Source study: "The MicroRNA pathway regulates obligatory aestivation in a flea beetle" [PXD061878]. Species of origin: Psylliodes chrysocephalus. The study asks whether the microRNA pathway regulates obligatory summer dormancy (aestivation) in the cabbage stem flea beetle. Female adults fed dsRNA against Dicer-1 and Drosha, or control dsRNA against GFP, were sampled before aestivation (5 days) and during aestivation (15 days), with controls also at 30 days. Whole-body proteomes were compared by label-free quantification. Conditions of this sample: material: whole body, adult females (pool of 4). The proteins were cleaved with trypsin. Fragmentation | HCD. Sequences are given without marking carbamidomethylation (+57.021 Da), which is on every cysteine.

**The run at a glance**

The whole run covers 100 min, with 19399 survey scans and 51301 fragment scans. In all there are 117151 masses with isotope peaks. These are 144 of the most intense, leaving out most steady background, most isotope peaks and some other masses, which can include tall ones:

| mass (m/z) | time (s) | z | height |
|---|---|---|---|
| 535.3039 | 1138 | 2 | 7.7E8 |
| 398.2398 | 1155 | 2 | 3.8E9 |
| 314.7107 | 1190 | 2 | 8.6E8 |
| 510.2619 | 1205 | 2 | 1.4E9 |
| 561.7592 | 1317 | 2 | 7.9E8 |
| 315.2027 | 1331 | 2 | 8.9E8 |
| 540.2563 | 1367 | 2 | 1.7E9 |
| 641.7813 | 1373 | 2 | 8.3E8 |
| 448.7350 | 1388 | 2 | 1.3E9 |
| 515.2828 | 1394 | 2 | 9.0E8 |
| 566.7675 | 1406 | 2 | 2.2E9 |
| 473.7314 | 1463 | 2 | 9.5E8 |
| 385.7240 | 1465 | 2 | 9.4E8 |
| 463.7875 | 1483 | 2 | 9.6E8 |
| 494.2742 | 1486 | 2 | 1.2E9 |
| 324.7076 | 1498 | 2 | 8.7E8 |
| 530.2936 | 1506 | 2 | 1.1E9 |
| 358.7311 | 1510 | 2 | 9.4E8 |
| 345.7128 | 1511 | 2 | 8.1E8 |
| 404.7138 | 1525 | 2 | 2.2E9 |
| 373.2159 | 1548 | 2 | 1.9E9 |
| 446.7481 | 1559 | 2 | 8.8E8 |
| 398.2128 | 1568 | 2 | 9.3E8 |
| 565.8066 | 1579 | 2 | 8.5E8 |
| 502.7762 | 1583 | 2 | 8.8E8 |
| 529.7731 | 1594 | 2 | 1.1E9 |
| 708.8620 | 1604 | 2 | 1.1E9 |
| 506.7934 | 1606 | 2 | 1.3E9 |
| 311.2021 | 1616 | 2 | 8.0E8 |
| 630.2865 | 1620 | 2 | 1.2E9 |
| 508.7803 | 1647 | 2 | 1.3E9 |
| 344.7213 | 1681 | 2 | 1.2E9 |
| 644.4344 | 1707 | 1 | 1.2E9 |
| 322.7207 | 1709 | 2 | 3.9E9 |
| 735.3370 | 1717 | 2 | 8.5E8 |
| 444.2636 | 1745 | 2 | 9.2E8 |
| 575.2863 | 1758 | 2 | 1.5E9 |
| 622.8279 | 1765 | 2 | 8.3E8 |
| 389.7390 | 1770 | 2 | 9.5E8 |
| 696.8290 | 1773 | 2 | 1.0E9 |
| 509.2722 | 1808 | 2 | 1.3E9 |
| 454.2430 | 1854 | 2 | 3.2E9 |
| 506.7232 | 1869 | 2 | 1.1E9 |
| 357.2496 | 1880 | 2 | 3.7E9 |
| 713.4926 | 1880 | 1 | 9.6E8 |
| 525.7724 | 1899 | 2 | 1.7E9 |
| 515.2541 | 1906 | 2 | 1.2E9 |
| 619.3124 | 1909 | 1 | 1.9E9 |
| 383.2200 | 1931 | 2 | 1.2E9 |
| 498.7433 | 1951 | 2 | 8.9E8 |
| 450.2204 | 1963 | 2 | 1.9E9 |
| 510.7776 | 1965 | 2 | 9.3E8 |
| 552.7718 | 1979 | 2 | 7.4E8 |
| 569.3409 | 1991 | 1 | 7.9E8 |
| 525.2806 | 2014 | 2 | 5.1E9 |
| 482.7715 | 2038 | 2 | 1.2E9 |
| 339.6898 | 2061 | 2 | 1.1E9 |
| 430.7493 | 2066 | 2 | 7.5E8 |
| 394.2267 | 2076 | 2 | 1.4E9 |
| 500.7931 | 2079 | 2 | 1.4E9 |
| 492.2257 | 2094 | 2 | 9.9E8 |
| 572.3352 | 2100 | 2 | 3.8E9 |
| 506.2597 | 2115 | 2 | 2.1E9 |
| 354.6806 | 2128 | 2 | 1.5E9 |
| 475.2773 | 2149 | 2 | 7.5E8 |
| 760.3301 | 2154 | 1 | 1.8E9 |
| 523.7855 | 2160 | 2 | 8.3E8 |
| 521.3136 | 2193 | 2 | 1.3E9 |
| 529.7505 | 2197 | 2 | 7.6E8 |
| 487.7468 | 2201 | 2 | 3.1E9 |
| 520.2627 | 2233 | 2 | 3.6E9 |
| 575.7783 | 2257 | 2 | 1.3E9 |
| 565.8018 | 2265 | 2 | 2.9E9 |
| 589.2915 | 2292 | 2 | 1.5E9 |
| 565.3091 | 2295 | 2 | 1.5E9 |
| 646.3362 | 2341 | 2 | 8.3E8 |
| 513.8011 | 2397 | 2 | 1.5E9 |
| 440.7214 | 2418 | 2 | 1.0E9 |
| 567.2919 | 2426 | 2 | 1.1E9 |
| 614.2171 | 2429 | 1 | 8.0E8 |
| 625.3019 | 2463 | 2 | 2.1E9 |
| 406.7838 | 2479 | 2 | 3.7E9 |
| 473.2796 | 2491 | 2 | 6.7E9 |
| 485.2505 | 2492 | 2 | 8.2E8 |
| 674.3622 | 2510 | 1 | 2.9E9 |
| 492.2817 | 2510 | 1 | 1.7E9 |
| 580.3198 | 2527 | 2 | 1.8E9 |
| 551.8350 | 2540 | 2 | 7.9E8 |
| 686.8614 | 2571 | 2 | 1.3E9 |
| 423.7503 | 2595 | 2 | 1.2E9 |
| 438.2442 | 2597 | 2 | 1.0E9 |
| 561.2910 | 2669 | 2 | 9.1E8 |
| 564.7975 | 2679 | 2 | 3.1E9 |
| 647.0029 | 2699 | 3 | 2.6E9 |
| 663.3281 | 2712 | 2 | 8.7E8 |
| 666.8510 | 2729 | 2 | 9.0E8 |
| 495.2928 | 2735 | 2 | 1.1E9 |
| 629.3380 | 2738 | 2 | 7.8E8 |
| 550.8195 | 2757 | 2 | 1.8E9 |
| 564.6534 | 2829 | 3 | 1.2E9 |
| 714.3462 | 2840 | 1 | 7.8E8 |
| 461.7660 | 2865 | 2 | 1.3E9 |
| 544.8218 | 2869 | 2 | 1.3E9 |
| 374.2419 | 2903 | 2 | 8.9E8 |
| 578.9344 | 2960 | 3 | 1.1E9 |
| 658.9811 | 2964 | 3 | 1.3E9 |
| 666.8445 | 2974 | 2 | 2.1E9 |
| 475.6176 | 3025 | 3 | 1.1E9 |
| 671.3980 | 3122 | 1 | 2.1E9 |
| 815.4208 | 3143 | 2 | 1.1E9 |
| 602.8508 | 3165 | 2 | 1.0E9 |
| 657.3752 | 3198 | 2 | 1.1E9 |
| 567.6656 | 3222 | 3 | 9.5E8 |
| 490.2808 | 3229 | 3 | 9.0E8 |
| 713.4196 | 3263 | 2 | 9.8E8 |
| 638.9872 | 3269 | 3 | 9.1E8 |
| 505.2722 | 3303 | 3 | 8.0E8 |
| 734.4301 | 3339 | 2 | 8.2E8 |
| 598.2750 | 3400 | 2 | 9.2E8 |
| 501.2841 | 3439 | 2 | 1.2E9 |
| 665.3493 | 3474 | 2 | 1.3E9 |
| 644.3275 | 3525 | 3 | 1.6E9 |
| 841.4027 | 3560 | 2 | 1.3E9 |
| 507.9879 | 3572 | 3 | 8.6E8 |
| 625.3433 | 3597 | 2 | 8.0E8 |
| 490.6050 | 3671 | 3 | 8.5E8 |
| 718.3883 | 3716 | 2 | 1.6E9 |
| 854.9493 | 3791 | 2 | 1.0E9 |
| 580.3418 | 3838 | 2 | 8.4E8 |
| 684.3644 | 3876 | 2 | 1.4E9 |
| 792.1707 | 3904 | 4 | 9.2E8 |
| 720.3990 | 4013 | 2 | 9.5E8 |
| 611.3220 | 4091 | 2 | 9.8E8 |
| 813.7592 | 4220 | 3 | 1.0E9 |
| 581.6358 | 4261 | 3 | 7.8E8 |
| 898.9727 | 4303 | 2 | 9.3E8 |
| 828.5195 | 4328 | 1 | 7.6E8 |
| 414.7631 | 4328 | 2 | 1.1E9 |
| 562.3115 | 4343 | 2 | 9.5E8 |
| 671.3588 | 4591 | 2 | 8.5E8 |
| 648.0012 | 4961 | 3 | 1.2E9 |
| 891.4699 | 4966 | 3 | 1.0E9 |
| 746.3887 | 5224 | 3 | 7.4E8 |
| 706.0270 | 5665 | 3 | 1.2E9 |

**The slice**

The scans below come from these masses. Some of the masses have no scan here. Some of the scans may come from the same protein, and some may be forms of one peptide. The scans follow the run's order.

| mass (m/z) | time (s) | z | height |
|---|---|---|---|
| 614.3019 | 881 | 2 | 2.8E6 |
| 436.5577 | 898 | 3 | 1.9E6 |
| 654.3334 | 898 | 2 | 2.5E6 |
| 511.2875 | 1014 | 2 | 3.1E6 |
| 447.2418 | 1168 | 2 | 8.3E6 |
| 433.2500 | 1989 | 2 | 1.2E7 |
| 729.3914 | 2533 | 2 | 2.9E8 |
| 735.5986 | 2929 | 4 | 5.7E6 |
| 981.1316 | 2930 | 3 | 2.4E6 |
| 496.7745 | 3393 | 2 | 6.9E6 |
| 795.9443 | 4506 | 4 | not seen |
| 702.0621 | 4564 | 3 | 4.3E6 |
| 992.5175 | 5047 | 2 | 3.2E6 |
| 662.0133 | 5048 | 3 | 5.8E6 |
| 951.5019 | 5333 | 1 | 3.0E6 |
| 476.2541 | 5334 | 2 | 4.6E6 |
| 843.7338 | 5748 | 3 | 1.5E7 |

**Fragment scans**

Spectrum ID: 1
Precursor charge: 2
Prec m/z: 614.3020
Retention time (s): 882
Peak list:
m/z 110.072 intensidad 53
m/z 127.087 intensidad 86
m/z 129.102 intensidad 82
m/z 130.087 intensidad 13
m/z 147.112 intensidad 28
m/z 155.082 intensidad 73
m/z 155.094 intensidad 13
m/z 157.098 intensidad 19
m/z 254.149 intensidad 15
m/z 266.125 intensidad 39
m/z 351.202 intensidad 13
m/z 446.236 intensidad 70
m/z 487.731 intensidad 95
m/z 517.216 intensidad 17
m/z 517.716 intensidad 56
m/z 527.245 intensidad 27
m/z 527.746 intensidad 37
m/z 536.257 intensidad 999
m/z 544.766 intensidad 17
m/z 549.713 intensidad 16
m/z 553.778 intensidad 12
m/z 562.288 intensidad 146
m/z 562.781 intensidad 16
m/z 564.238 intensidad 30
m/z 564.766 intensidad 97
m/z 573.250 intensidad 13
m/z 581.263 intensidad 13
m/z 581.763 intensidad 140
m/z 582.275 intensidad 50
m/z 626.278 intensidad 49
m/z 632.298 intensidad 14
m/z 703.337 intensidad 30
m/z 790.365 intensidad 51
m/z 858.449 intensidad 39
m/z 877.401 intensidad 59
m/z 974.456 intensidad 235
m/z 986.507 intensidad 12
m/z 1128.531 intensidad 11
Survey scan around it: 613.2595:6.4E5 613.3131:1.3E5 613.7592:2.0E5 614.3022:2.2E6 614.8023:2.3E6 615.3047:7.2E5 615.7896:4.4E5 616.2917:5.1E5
Putative peptide: VGPPSSAADQGNK (secure)
Marked peaks:
147.112: y1 +K
446.236: y4 +QGN
632.298: y6 +AD
703.337: y7 +A
790.365: y8 +S
877.401: y9 +S
974.456: y10 +P
487.731: y10 2+
536.257: y11 2+ +P
1128.531: y12 +G
564.766: y12 2+
157.098: b2 +VG
254.149: b3 +P
351.202: b4 +P
130.087: y1-NH3
527.245: y11-H2O 2+
527.746: y11-NH3 2+
129.102: a2
127.087: GP-CO internal
155.082: GP internal

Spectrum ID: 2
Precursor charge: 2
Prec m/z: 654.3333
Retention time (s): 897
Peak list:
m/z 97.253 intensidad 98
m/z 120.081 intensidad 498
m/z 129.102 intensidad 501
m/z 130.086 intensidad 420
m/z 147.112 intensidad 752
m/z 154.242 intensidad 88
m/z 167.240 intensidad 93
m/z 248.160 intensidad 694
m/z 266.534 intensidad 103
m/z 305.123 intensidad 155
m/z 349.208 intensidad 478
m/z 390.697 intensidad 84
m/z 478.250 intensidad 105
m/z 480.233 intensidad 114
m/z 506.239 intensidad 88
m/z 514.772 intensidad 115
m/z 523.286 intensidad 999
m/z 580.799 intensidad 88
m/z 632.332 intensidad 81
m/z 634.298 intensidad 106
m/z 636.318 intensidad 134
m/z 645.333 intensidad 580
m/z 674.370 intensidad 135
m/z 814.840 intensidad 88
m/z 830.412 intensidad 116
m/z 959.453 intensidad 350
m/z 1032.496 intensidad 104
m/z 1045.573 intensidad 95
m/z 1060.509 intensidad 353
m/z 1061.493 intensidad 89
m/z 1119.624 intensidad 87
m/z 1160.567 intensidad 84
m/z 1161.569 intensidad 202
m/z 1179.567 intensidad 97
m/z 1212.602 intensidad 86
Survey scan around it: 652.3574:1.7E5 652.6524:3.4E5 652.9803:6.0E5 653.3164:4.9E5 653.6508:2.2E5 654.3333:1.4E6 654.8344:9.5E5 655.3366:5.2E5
Putative peptide: FDQSRPVETTK (secure)
Marked peaks:
147.112: y1 +K
248.160: y2 +T
349.208: y3 +T
478.250: y4 +E
674.370: y6 +PV
1045.573: y9 +QSR
523.286: y9 2+
580.799: y10 2+ +D
634.298: b5
830.412: b7 +PV
959.453: b8 +E
480.233: b8 2+
1060.509: b9 +T
1161.569: b10 +T
129.102: y1-H2O
130.086: y1-NH3
514.772: y9-NH3 2+
645.333: prec-H2O 2+
120.081: immonium F

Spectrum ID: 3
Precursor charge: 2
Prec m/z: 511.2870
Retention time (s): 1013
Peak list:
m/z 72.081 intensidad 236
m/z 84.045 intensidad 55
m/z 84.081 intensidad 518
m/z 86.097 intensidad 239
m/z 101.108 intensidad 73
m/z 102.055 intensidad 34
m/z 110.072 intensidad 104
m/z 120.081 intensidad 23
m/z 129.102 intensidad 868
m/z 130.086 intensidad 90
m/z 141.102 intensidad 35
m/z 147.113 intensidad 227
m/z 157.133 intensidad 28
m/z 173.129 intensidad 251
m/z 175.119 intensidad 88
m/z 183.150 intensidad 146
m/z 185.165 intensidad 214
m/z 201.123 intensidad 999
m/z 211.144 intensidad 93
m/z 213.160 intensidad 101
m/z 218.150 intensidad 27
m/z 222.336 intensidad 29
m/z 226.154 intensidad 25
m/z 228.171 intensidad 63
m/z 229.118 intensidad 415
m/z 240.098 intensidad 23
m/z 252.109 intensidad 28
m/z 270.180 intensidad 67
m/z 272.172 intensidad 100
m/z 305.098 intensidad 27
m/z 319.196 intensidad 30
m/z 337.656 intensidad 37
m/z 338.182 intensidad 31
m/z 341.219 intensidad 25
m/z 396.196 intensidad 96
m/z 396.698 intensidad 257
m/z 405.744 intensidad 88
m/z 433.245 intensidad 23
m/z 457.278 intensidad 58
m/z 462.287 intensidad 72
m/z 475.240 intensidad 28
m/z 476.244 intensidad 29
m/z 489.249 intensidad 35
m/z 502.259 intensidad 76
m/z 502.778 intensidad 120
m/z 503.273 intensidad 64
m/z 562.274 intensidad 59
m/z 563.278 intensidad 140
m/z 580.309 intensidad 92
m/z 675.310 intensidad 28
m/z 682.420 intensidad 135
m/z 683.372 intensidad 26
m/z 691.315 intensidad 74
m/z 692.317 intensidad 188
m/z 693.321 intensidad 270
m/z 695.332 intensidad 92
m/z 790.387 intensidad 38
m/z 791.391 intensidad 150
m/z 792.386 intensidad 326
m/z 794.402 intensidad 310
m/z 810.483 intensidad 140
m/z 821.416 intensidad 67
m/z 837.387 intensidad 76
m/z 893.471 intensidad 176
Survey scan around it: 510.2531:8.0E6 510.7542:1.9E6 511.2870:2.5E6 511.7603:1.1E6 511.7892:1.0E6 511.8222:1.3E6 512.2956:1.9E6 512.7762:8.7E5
Putative peptide: KVVDFNTAK (secure)
Marked peaks:
147.113: y1 +K
218.150: y2 +A
319.196: y3 +T
433.245: y4 +N
580.309: y5 +F
695.332: y6 +D
794.402: y7 +V
893.471: y8 +V
228.171: b2 +KV
129.102: y1-H2O
130.086: y1-NH3
201.123: y2-NH3
563.278: y5-NH3
211.144: b2-NH3
101.108: a1
502.778: prec-NH3 2+
72.081: immonium V
84.081: immonium K-NH3
120.081: immonium F

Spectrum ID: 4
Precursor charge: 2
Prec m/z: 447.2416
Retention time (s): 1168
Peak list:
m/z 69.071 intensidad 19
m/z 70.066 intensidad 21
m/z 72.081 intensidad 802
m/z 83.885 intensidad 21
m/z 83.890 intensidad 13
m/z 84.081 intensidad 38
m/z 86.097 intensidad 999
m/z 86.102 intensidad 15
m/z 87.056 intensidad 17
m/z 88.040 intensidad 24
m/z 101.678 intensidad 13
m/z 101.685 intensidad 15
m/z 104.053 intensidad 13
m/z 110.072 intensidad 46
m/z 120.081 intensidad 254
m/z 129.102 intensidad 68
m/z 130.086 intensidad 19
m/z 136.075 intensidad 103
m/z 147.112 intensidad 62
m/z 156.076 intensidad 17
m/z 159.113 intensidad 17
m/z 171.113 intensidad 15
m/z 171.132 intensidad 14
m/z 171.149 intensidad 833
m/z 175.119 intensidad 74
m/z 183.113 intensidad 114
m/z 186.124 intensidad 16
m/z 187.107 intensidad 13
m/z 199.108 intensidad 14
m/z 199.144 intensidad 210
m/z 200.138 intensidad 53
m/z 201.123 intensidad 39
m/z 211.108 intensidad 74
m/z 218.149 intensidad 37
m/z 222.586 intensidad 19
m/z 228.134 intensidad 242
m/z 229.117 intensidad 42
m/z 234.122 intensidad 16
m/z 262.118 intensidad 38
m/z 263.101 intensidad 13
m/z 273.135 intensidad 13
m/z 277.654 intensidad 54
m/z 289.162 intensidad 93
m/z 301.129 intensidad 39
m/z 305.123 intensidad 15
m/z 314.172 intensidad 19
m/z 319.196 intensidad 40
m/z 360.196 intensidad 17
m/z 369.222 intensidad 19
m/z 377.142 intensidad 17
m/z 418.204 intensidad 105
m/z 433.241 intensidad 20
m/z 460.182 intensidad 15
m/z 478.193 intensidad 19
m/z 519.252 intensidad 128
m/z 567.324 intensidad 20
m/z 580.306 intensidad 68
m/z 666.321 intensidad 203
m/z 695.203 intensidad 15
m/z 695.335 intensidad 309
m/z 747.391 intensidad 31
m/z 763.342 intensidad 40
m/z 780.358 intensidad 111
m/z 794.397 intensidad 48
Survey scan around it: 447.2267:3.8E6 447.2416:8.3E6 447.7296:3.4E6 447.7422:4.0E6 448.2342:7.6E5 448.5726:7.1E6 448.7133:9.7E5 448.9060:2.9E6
Relative to scan 3, this peptide measures about 128.09 Da lighter. The peaks in common include that scan's y1, y2, y3, y4, y5, y6 and y7.
Putative peptide: VVDFNTAK (secure)
Marked peaks:
147.112: y1 +K
218.149: y2 +A
319.196: y3 +T
433.241: y4 +N
580.306: y5 +F
695.335: y6 +D
794.397: y7 +V
199.144: b2 +VV
314.172: b3 +D
129.102: y1-H2O
130.086: y1-NH3
200.138: y2-H2O
201.123: y2-NH3
171.149: a2
234.122: FN-CO internal
262.118: FN internal
263.101: DF internal
377.142: DFN internal
478.193: DFNT internal
72.081: immonium V
84.081: immonium K-NH3
87.056: immonium N
88.040: immonium D
120.081: immonium F
Further peaks fit a co-eluting peptide: INFTENR/2 at m/z 447.23, with y1 175.119, b2 228.134, y2 289.162, y3 418.204, y4 519.252, y5 666.321, y6 780.358

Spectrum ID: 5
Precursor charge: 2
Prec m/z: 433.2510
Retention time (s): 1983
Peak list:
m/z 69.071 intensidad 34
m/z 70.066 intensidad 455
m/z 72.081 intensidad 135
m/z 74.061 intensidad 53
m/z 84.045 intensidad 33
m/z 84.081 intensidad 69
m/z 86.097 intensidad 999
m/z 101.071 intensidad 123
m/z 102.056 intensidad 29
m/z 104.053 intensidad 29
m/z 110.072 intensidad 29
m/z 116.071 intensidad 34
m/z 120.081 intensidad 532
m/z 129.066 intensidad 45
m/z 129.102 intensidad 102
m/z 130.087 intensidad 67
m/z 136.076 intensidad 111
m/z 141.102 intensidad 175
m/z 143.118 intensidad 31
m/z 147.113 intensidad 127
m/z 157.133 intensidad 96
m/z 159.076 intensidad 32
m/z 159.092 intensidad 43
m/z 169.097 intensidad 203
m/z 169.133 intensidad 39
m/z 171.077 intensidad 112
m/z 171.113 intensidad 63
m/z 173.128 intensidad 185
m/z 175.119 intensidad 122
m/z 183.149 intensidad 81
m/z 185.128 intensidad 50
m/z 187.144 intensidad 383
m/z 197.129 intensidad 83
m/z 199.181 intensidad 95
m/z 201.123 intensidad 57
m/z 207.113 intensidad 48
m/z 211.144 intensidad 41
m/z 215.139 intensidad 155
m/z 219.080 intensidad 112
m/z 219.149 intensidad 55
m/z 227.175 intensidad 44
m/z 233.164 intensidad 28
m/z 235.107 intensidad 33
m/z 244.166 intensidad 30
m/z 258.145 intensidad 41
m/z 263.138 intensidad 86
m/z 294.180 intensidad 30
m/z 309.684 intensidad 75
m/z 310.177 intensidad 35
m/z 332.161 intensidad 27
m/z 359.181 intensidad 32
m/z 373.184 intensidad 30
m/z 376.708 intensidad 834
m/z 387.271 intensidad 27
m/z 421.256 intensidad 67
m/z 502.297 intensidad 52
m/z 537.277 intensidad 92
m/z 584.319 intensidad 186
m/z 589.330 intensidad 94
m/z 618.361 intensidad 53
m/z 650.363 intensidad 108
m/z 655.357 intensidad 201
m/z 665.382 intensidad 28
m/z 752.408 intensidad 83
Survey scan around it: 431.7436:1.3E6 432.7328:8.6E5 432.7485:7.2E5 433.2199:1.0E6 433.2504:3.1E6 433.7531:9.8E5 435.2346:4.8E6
Putative peptide: IPAYFVR (secure)
Marked peaks:
175.119: y1 +R
421.256: y3 +FV
584.319: y4 +Y
655.357: y5 +A
752.408: y6 +P
376.708: y6 2+
211.144: b2 +IP
183.149: a2
141.102: PA-CO internal
169.097: PA internal
207.113: AY-CO internal
235.107: AY internal
332.161: PAY internal
70.066: immonium P
72.081: immonium V
86.097: immonium L/I
120.081: immonium F
136.076: immonium Y

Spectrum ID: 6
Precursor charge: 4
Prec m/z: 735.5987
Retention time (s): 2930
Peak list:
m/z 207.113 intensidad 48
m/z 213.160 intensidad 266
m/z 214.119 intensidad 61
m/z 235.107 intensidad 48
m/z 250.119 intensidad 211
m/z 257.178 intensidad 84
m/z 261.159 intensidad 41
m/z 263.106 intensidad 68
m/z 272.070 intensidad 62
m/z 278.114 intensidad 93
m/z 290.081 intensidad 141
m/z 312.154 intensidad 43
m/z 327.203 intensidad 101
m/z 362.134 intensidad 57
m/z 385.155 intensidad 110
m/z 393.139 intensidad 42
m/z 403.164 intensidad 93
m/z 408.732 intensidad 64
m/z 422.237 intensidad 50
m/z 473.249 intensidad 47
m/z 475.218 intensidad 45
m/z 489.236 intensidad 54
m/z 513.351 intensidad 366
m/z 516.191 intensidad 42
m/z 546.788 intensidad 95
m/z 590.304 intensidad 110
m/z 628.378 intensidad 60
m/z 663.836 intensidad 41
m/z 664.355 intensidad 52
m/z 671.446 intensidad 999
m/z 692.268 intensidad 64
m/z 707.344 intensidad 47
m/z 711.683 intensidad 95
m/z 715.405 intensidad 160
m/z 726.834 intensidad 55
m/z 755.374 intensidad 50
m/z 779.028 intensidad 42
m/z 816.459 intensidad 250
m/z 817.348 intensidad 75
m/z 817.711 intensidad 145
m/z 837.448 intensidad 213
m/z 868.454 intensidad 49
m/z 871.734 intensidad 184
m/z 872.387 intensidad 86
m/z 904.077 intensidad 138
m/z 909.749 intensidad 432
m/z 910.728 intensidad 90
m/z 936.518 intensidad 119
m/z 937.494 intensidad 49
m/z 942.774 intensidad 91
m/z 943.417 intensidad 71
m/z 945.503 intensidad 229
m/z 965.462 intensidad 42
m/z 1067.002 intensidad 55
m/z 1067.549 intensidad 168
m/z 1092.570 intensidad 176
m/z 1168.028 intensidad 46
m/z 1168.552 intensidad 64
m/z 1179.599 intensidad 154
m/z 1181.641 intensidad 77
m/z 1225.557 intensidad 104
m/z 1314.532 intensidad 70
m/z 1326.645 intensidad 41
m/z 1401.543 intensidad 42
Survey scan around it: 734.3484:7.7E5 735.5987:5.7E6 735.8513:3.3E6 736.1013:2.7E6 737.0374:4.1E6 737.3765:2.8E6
Putative peptide: IVNYDSDVREDGYSFSFETSDPIKR (secure)
Marked peaks:
513.351: y4
257.178: y4 2+
628.378: y5 +D
715.405: y6 +S
816.459: y7 +T
408.732: y7 2+
945.503: y8 +E
473.249: y8 2+
1092.570: y9 +F
546.788: y9 2+
1179.599: y10 +S
590.304: y10 2+
663.836: y11 2+ +F
707.344: y12 2+ +S
1067.002: y18 2+
711.683: y18 3+
1168.028: y20 2+ +SD
779.028: y20 3+
1225.557: y21 2+ +D
871.734: y22 3+ +Y
909.749: y23 3+ +N
942.774: y24 3+ +V
213.160: b2 +IV
327.203: b3 +N
872.387: b15-NH3 2+
207.113: SF-CO internal
214.119: VN internal
235.107: SF internal
250.119: NY-CO internal
278.114: NY internal
393.139: NYD internal

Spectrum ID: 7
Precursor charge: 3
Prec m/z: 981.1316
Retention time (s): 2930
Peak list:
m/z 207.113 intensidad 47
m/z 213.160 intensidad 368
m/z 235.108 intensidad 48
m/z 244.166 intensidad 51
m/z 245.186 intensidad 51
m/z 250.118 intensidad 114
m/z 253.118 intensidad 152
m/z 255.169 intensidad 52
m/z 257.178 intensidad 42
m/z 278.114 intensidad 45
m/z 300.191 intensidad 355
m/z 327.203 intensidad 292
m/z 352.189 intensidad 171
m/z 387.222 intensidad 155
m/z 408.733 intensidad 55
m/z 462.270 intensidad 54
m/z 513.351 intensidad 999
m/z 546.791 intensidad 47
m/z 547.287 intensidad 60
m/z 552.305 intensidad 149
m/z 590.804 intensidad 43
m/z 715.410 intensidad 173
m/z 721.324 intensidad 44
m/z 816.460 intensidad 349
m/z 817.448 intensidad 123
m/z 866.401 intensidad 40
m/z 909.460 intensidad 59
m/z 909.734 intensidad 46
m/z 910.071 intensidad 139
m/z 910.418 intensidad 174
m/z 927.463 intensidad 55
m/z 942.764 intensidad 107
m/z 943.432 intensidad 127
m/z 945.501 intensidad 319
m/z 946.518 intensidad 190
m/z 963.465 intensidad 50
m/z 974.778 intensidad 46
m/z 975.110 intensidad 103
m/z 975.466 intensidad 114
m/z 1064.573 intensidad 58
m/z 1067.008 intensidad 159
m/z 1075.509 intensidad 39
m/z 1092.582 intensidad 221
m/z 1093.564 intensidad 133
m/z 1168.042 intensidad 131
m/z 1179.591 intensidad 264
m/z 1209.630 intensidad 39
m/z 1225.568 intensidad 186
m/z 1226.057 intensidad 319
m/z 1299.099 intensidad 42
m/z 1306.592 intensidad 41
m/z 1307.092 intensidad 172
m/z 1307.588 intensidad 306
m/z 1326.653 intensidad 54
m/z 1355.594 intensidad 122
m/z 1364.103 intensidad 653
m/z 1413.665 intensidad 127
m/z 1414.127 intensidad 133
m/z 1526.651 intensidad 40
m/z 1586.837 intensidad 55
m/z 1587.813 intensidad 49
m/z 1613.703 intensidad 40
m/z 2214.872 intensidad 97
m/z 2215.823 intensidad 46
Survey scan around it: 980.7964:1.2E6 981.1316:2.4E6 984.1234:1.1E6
Putative peptide: IVNYDSDVREDGYSFSFETSDPIKR at M+2 (secure)
Marked peaks:
513.351: y4
257.178: y4 2+
715.410: y6 +SD
816.460: y7 +T
408.733: y7 2+
945.501: y8 +E
1092.582: y9 +F
546.791: y9 2+
1179.591: y10 +S
1326.653: y11 +F
1067.008: y18 2+
1168.042: y20 2+ +SD
1225.568: y21 2+ +D
1307.092: y22 2+ +Y
1364.103: y23 2+ +N
1413.665: y24 2+ +V
942.764: y24 3+
213.160: b2 +IV
327.203: b3 +N
1306.592: b11
1526.651: b13 +GY
1613.703: b14 +S
866.401: y15-NH3 2+
1355.594: y23-NH3 2+
974.778: prec-NH3 3+
207.113: SF-CO internal
235.108: SF internal
250.118: NY-CO internal
278.114: NY internal
547.287: y9 2+ 13C
975.110: prec-NH3 3+ 13C
1307.588: y22 2+ 13C

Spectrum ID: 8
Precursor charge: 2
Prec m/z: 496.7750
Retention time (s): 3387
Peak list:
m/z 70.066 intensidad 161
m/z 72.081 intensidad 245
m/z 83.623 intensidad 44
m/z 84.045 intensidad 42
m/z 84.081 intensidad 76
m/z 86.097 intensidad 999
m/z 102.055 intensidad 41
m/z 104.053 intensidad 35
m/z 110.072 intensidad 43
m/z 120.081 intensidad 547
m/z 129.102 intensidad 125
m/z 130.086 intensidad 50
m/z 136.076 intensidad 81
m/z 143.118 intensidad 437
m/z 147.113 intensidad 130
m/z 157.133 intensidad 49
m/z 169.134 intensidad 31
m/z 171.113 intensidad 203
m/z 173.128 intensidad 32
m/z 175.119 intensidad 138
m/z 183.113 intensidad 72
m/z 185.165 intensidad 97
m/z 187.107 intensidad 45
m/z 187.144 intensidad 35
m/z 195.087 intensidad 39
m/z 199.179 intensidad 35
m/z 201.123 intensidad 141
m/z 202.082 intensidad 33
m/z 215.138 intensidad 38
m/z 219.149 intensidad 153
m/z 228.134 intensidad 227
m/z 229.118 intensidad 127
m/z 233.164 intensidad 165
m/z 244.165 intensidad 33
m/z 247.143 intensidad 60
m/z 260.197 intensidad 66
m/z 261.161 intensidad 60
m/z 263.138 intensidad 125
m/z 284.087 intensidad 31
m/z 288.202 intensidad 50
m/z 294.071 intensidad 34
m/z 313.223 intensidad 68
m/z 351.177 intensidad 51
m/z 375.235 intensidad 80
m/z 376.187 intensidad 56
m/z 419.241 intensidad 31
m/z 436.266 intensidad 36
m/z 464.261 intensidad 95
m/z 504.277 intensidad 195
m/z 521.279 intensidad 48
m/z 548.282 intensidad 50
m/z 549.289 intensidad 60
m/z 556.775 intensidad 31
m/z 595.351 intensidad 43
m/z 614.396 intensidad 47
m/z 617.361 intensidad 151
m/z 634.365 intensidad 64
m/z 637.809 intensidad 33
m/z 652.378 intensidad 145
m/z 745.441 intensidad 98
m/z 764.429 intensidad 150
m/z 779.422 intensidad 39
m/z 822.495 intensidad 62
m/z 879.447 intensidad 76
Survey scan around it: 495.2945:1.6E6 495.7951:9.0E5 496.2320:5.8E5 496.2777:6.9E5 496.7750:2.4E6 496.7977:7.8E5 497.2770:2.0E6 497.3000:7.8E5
Putative peptide: LDFLQ[+0.9840]SIR (secure)
Marked peaks:
175.119: y1 +R
288.202: y2 +I
375.235: y3 +S
504.277: y4 +Q[+0.9840]
617.361: y5 +L
764.429: y6 +F
229.118: b2 +LD
376.187: b3 +F
201.123: a2
86.097: immonium L/I
120.081: immonium F

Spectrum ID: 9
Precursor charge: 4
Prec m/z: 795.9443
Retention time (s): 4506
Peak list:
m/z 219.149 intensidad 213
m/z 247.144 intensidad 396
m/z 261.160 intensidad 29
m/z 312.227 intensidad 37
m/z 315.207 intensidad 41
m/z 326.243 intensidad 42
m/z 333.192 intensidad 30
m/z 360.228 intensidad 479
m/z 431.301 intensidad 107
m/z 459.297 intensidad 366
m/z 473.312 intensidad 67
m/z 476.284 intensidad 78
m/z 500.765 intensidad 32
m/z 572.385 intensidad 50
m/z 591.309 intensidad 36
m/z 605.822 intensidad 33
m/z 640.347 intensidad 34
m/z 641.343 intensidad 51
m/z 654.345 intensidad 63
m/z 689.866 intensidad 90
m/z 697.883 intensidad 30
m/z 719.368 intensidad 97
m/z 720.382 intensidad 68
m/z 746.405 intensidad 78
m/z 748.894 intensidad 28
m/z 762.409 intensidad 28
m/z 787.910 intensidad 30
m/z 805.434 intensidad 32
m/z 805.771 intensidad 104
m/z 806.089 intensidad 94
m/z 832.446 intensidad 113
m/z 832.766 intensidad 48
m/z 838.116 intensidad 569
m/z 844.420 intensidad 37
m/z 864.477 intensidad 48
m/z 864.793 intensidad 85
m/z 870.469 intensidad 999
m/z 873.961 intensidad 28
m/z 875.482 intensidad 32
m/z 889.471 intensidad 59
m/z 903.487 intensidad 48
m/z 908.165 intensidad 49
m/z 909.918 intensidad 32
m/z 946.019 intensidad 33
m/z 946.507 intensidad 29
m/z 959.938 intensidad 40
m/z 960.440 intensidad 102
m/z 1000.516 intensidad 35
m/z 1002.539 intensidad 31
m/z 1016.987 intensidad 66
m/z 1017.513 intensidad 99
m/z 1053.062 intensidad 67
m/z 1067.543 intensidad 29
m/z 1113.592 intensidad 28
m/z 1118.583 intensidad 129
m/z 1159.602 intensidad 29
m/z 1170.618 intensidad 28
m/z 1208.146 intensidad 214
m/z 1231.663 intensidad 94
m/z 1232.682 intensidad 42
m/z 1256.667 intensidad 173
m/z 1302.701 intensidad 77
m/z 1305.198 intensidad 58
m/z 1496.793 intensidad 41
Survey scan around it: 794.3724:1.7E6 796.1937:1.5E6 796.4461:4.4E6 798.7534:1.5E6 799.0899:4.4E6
Putative peptide: FVIVIPPPNVTGSLHLGHALTNAIQDSITR (secure)
Marked peaks:
476.284: y4
591.309: y5 +D
719.368: y6 +Q
832.446: y7 +I
903.487: y8 +A
1017.513: y9 +N
1118.583: y10 +T
1231.663: y11 +L
1302.701: y12 +A
720.382: y13 2+ +H
1496.793: y14 +G
748.894: y14 2+
805.434: y15 2+ +L
873.961: y16 2+ +H
1002.539: y19 2+ +GSL
1053.062: y20 2+ +T
1159.602: y22 2+ +NV
1208.146: y23 2+ +P
805.771: y23 3+
1256.667: y24 2+ +P
838.116: y24 3+
1305.198: y25 2+ +P
870.469: y25 3+
908.165: y26 3+ +I
247.144: b2 +FV
360.228: b3 +I
459.297: b4 +V
572.385: b5 +I
1000.516: y9-NH3
500.765: y9-NH3 2+
219.149: a2
431.301: a4
312.227: VIV internal
326.243: IVI internal

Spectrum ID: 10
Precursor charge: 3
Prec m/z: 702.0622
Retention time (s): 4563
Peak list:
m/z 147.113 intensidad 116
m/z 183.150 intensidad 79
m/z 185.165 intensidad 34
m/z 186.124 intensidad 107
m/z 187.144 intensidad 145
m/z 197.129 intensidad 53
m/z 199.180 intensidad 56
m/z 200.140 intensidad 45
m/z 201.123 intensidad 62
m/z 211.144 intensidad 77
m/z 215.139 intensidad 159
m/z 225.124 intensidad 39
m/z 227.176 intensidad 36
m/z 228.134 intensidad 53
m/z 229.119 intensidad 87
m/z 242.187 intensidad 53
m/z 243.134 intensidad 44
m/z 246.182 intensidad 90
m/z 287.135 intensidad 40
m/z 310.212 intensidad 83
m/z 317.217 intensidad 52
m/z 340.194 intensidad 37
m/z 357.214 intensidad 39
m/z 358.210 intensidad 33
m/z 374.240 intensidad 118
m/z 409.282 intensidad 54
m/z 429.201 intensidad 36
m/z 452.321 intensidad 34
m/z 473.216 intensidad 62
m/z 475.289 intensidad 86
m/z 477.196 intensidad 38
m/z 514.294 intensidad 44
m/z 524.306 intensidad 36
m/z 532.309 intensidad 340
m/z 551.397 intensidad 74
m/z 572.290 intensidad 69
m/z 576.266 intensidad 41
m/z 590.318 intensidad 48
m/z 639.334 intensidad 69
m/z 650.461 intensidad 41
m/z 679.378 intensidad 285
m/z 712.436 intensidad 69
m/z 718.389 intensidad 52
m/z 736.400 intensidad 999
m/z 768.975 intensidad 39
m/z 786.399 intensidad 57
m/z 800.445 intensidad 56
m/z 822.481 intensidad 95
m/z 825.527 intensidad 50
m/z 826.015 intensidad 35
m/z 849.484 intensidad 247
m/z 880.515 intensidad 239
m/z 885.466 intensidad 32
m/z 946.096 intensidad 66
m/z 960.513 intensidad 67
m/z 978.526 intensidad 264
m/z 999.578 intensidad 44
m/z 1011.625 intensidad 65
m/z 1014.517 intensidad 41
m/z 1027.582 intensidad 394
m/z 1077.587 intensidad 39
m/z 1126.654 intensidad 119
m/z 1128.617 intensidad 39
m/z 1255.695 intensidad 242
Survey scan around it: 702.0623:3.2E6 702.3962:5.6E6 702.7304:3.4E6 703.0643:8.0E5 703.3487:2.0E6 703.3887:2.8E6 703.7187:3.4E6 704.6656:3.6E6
Putative peptide: KLPIVVDDFVELGFGTGAVK (secure)
Marked peaks:
147.113: y1 +K
246.182: y2 +V
317.217: y3 +A
374.240: y4 +G
475.289: y5 +T
532.309: y6 +G
679.378: y7 +F
340.194: y7 2+
736.400: y8 +G
849.484: y9 +L
978.526: y10 +E
1077.587: y11 +V
242.187: b2 +KL
452.321: b4 +PI
551.397: b5 +V
650.461: b6 +V
880.515: b8 +DD
1027.582: b9 +F
514.294: b9 2+
1126.654: b10 +V
1255.695: b11 +E
357.214: y4-NH3
718.389: y8-H2O
960.513: y10-H2O
183.150: LP-CO internal
201.123: VE-CO internal
211.144: LP internal
215.139: EL-CO internal
225.124: EL-H2O internal
228.134: GAV internal
229.119: VE internal
243.134: EL internal
287.135: GTGA internal
310.212: PIV internal
409.282: PIVV internal
429.201: VVDD internal
477.196: VDDF internal
524.306: PIVVD internal
639.334: PIVVDD internal

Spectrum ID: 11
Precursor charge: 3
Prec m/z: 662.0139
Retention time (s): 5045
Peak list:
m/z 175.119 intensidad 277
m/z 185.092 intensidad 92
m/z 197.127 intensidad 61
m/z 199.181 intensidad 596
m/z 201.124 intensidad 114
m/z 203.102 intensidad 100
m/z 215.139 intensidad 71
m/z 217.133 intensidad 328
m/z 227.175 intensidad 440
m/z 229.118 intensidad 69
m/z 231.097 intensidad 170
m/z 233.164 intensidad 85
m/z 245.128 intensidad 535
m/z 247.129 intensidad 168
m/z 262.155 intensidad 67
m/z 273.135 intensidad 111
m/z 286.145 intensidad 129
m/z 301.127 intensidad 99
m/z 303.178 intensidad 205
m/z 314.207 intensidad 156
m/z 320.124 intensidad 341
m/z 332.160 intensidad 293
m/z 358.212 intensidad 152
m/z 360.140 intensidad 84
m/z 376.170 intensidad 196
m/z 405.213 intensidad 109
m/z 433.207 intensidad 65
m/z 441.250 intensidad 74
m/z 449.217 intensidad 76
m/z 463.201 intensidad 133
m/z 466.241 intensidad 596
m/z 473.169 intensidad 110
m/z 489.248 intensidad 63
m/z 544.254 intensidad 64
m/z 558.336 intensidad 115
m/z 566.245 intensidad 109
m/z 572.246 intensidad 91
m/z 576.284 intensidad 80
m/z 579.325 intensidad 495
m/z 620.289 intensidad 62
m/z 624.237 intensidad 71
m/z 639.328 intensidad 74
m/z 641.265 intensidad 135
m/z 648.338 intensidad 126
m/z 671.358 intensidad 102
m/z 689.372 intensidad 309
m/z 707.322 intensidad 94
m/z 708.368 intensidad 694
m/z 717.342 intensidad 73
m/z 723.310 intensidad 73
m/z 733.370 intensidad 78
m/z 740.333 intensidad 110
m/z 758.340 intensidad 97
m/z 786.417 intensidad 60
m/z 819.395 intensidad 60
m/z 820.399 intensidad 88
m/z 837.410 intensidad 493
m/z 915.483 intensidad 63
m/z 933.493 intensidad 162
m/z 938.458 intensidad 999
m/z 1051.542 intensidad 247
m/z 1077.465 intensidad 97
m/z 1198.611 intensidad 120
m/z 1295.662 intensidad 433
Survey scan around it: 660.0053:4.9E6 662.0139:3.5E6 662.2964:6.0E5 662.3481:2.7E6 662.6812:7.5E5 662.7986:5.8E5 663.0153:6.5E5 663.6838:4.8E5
Putative peptide: LLSPFMPFITEELYQR (secure)
Marked peaks:
175.119: y1 +R
303.178: y2 +Q
466.241: y3 +Y
579.325: y4 +L
708.368: y5 +E
837.410: y6 +E
938.458: y7 +T
1051.542: y8 +I
1198.611: y9 +F
1295.662: y10 +P
648.338: y10 2+
227.175: b2 +LL
314.207: b3 +S
689.372: b6 +PFM
786.417: b7 +P
933.493: b8 +F
449.217: y3-NH3
819.395: y6-H2O
639.328: y10-H2O 2+
671.358: b6-H2O
915.483: b8-H2O
199.181: a2
185.092: SP internal
197.127: IT-H2O internal
201.124: LS internal
203.102: TE-CO internal
215.139: IT internal
217.133: PF-CO internal
231.097: TE internal
245.128: PF internal
332.160: SPF internal
358.212: PFI internal
360.140: TEE internal
376.170: PFM internal
405.213: LYQ internal
463.201: SPFM internal
620.289: PFMPF internal
717.342: PFITEE internal
733.370: PFMPFI internal

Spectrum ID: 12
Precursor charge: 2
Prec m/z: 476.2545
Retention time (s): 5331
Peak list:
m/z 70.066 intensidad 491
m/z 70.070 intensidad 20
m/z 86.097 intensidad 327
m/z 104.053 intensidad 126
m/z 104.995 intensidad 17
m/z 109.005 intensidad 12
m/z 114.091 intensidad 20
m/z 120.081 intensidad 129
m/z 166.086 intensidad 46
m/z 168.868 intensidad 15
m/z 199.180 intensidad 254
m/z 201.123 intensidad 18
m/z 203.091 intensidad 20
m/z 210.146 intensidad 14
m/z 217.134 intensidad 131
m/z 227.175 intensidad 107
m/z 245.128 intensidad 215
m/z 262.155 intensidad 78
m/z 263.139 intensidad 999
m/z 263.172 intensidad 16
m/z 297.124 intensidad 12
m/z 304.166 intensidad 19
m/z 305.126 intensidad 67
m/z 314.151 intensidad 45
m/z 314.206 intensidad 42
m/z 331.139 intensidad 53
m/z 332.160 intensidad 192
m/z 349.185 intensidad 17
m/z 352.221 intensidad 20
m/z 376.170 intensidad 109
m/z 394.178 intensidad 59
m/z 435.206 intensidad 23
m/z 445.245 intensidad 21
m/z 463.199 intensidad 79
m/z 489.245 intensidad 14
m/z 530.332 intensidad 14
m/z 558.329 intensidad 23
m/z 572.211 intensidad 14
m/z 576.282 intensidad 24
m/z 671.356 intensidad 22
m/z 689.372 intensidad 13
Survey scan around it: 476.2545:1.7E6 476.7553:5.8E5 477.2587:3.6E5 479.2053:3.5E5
Compared with scan 11, this peptide measures about 1032.53 Da lighter. The peaks in common include scan 11's b2, b3 and b6. Shifted by that mass: that scan's y9 to 166.086 (y1 here), y10 to 263.139 (y2 here).
Putative peptide: LLSPFMPF (secure)
Marked peaks:
166.086: y1 +F
263.139: y2 +P
394.178: y3 +M
227.175: b2 +LL
314.206: b3 +S
558.329: b5 +PF
689.372: b6 +M
245.128: y2-H2O
376.170: y3-H2O
671.356: b6-H2O
199.180: a2
530.332: a5
201.123: LS internal
314.151: SPF-H2O internal
332.160: SPF internal
445.245: LSPF internal
463.199: SPFM internal
70.066: immonium P
86.097: immonium L/I
104.053: immonium M
120.081: immonium F

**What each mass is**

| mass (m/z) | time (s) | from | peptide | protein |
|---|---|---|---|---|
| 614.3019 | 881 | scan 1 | VGPPSSAADQGNK | Ras-related protein Rab-1A (A0A9P0GD10) |
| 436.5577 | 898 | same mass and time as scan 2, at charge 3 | FDQSRPVETTK | Ras-related protein Rab-1A (A0A9P0GD10) |
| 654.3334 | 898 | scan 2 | FDQSRPVETTK | Ras-related protein Rab-1A (A0A9P0GD10) |
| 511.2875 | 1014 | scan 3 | KVVDFNTAK | Ras-related protein Rab-1A (A0A9P0GD10) |
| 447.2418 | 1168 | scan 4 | VVDFNTAK | Ras-related protein Rab-1A (A0A9P0GD10) |
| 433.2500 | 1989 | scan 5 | IPAYFVR | Valine--tRNA ligase (A0A9P0G7Q9) |
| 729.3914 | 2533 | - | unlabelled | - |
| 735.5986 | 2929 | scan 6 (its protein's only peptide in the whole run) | IVNYDSDVREDGYSFSFETSDPIKR | Uncharacterized protein (A0A9P0CRC8) (rests on one peptide) |
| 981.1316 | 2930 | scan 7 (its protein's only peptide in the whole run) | IVNYDSDVREDGYSFSFETSDPIKR at M+2 | Uncharacterized protein (A0A9P0CRC8) (rests on one peptide) |
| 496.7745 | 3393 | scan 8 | LDFLQ[+0.9840]SIR | Valine--tRNA ligase (A0A9P0G7Q9) |
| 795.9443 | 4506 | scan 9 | FVIVIPPPNVTGSLHLGHALTNAIQDSITR | Valine--tRNA ligase (A0A9P0G7Q9) |
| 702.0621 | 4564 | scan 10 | KLPIVVDDFVELGFGTGAVK | Valine--tRNA ligase (A0A9P0G7Q9) |
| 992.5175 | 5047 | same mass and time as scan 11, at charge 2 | LLSPFMPFITEELYQR | Valine--tRNA ligase (A0A9P0G7Q9) |
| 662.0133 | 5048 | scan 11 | LLSPFMPFITEELYQR | Valine--tRNA ligase (A0A9P0G7Q9) |
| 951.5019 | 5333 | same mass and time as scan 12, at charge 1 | LLSPFMPF | Valine--tRNA ligase (A0A9P0G7Q9) |
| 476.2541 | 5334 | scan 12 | LLSPFMPF | Valine--tRNA ligase (A0A9P0G7Q9) |
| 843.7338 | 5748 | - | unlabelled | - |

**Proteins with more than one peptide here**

- Scans 1, 2, 3 and 4: 4 peptides of Ras-related protein Rab-1A (PSYICH_LOCUS10972, A0A9P0GD10). These scans cover residues 129-137, 173-185 and 188-198 of its 202 residues.
- Scans 5, 8, 9, 10, 11 and 12: 6 peptides of Valine--tRNA ligase (PSYICH_LOCUS2540, A0A9P0G7Q9). These scans cover residues 125-154, 358-377, 517-523, 846-861 and 995-1002 of its 1050 residues.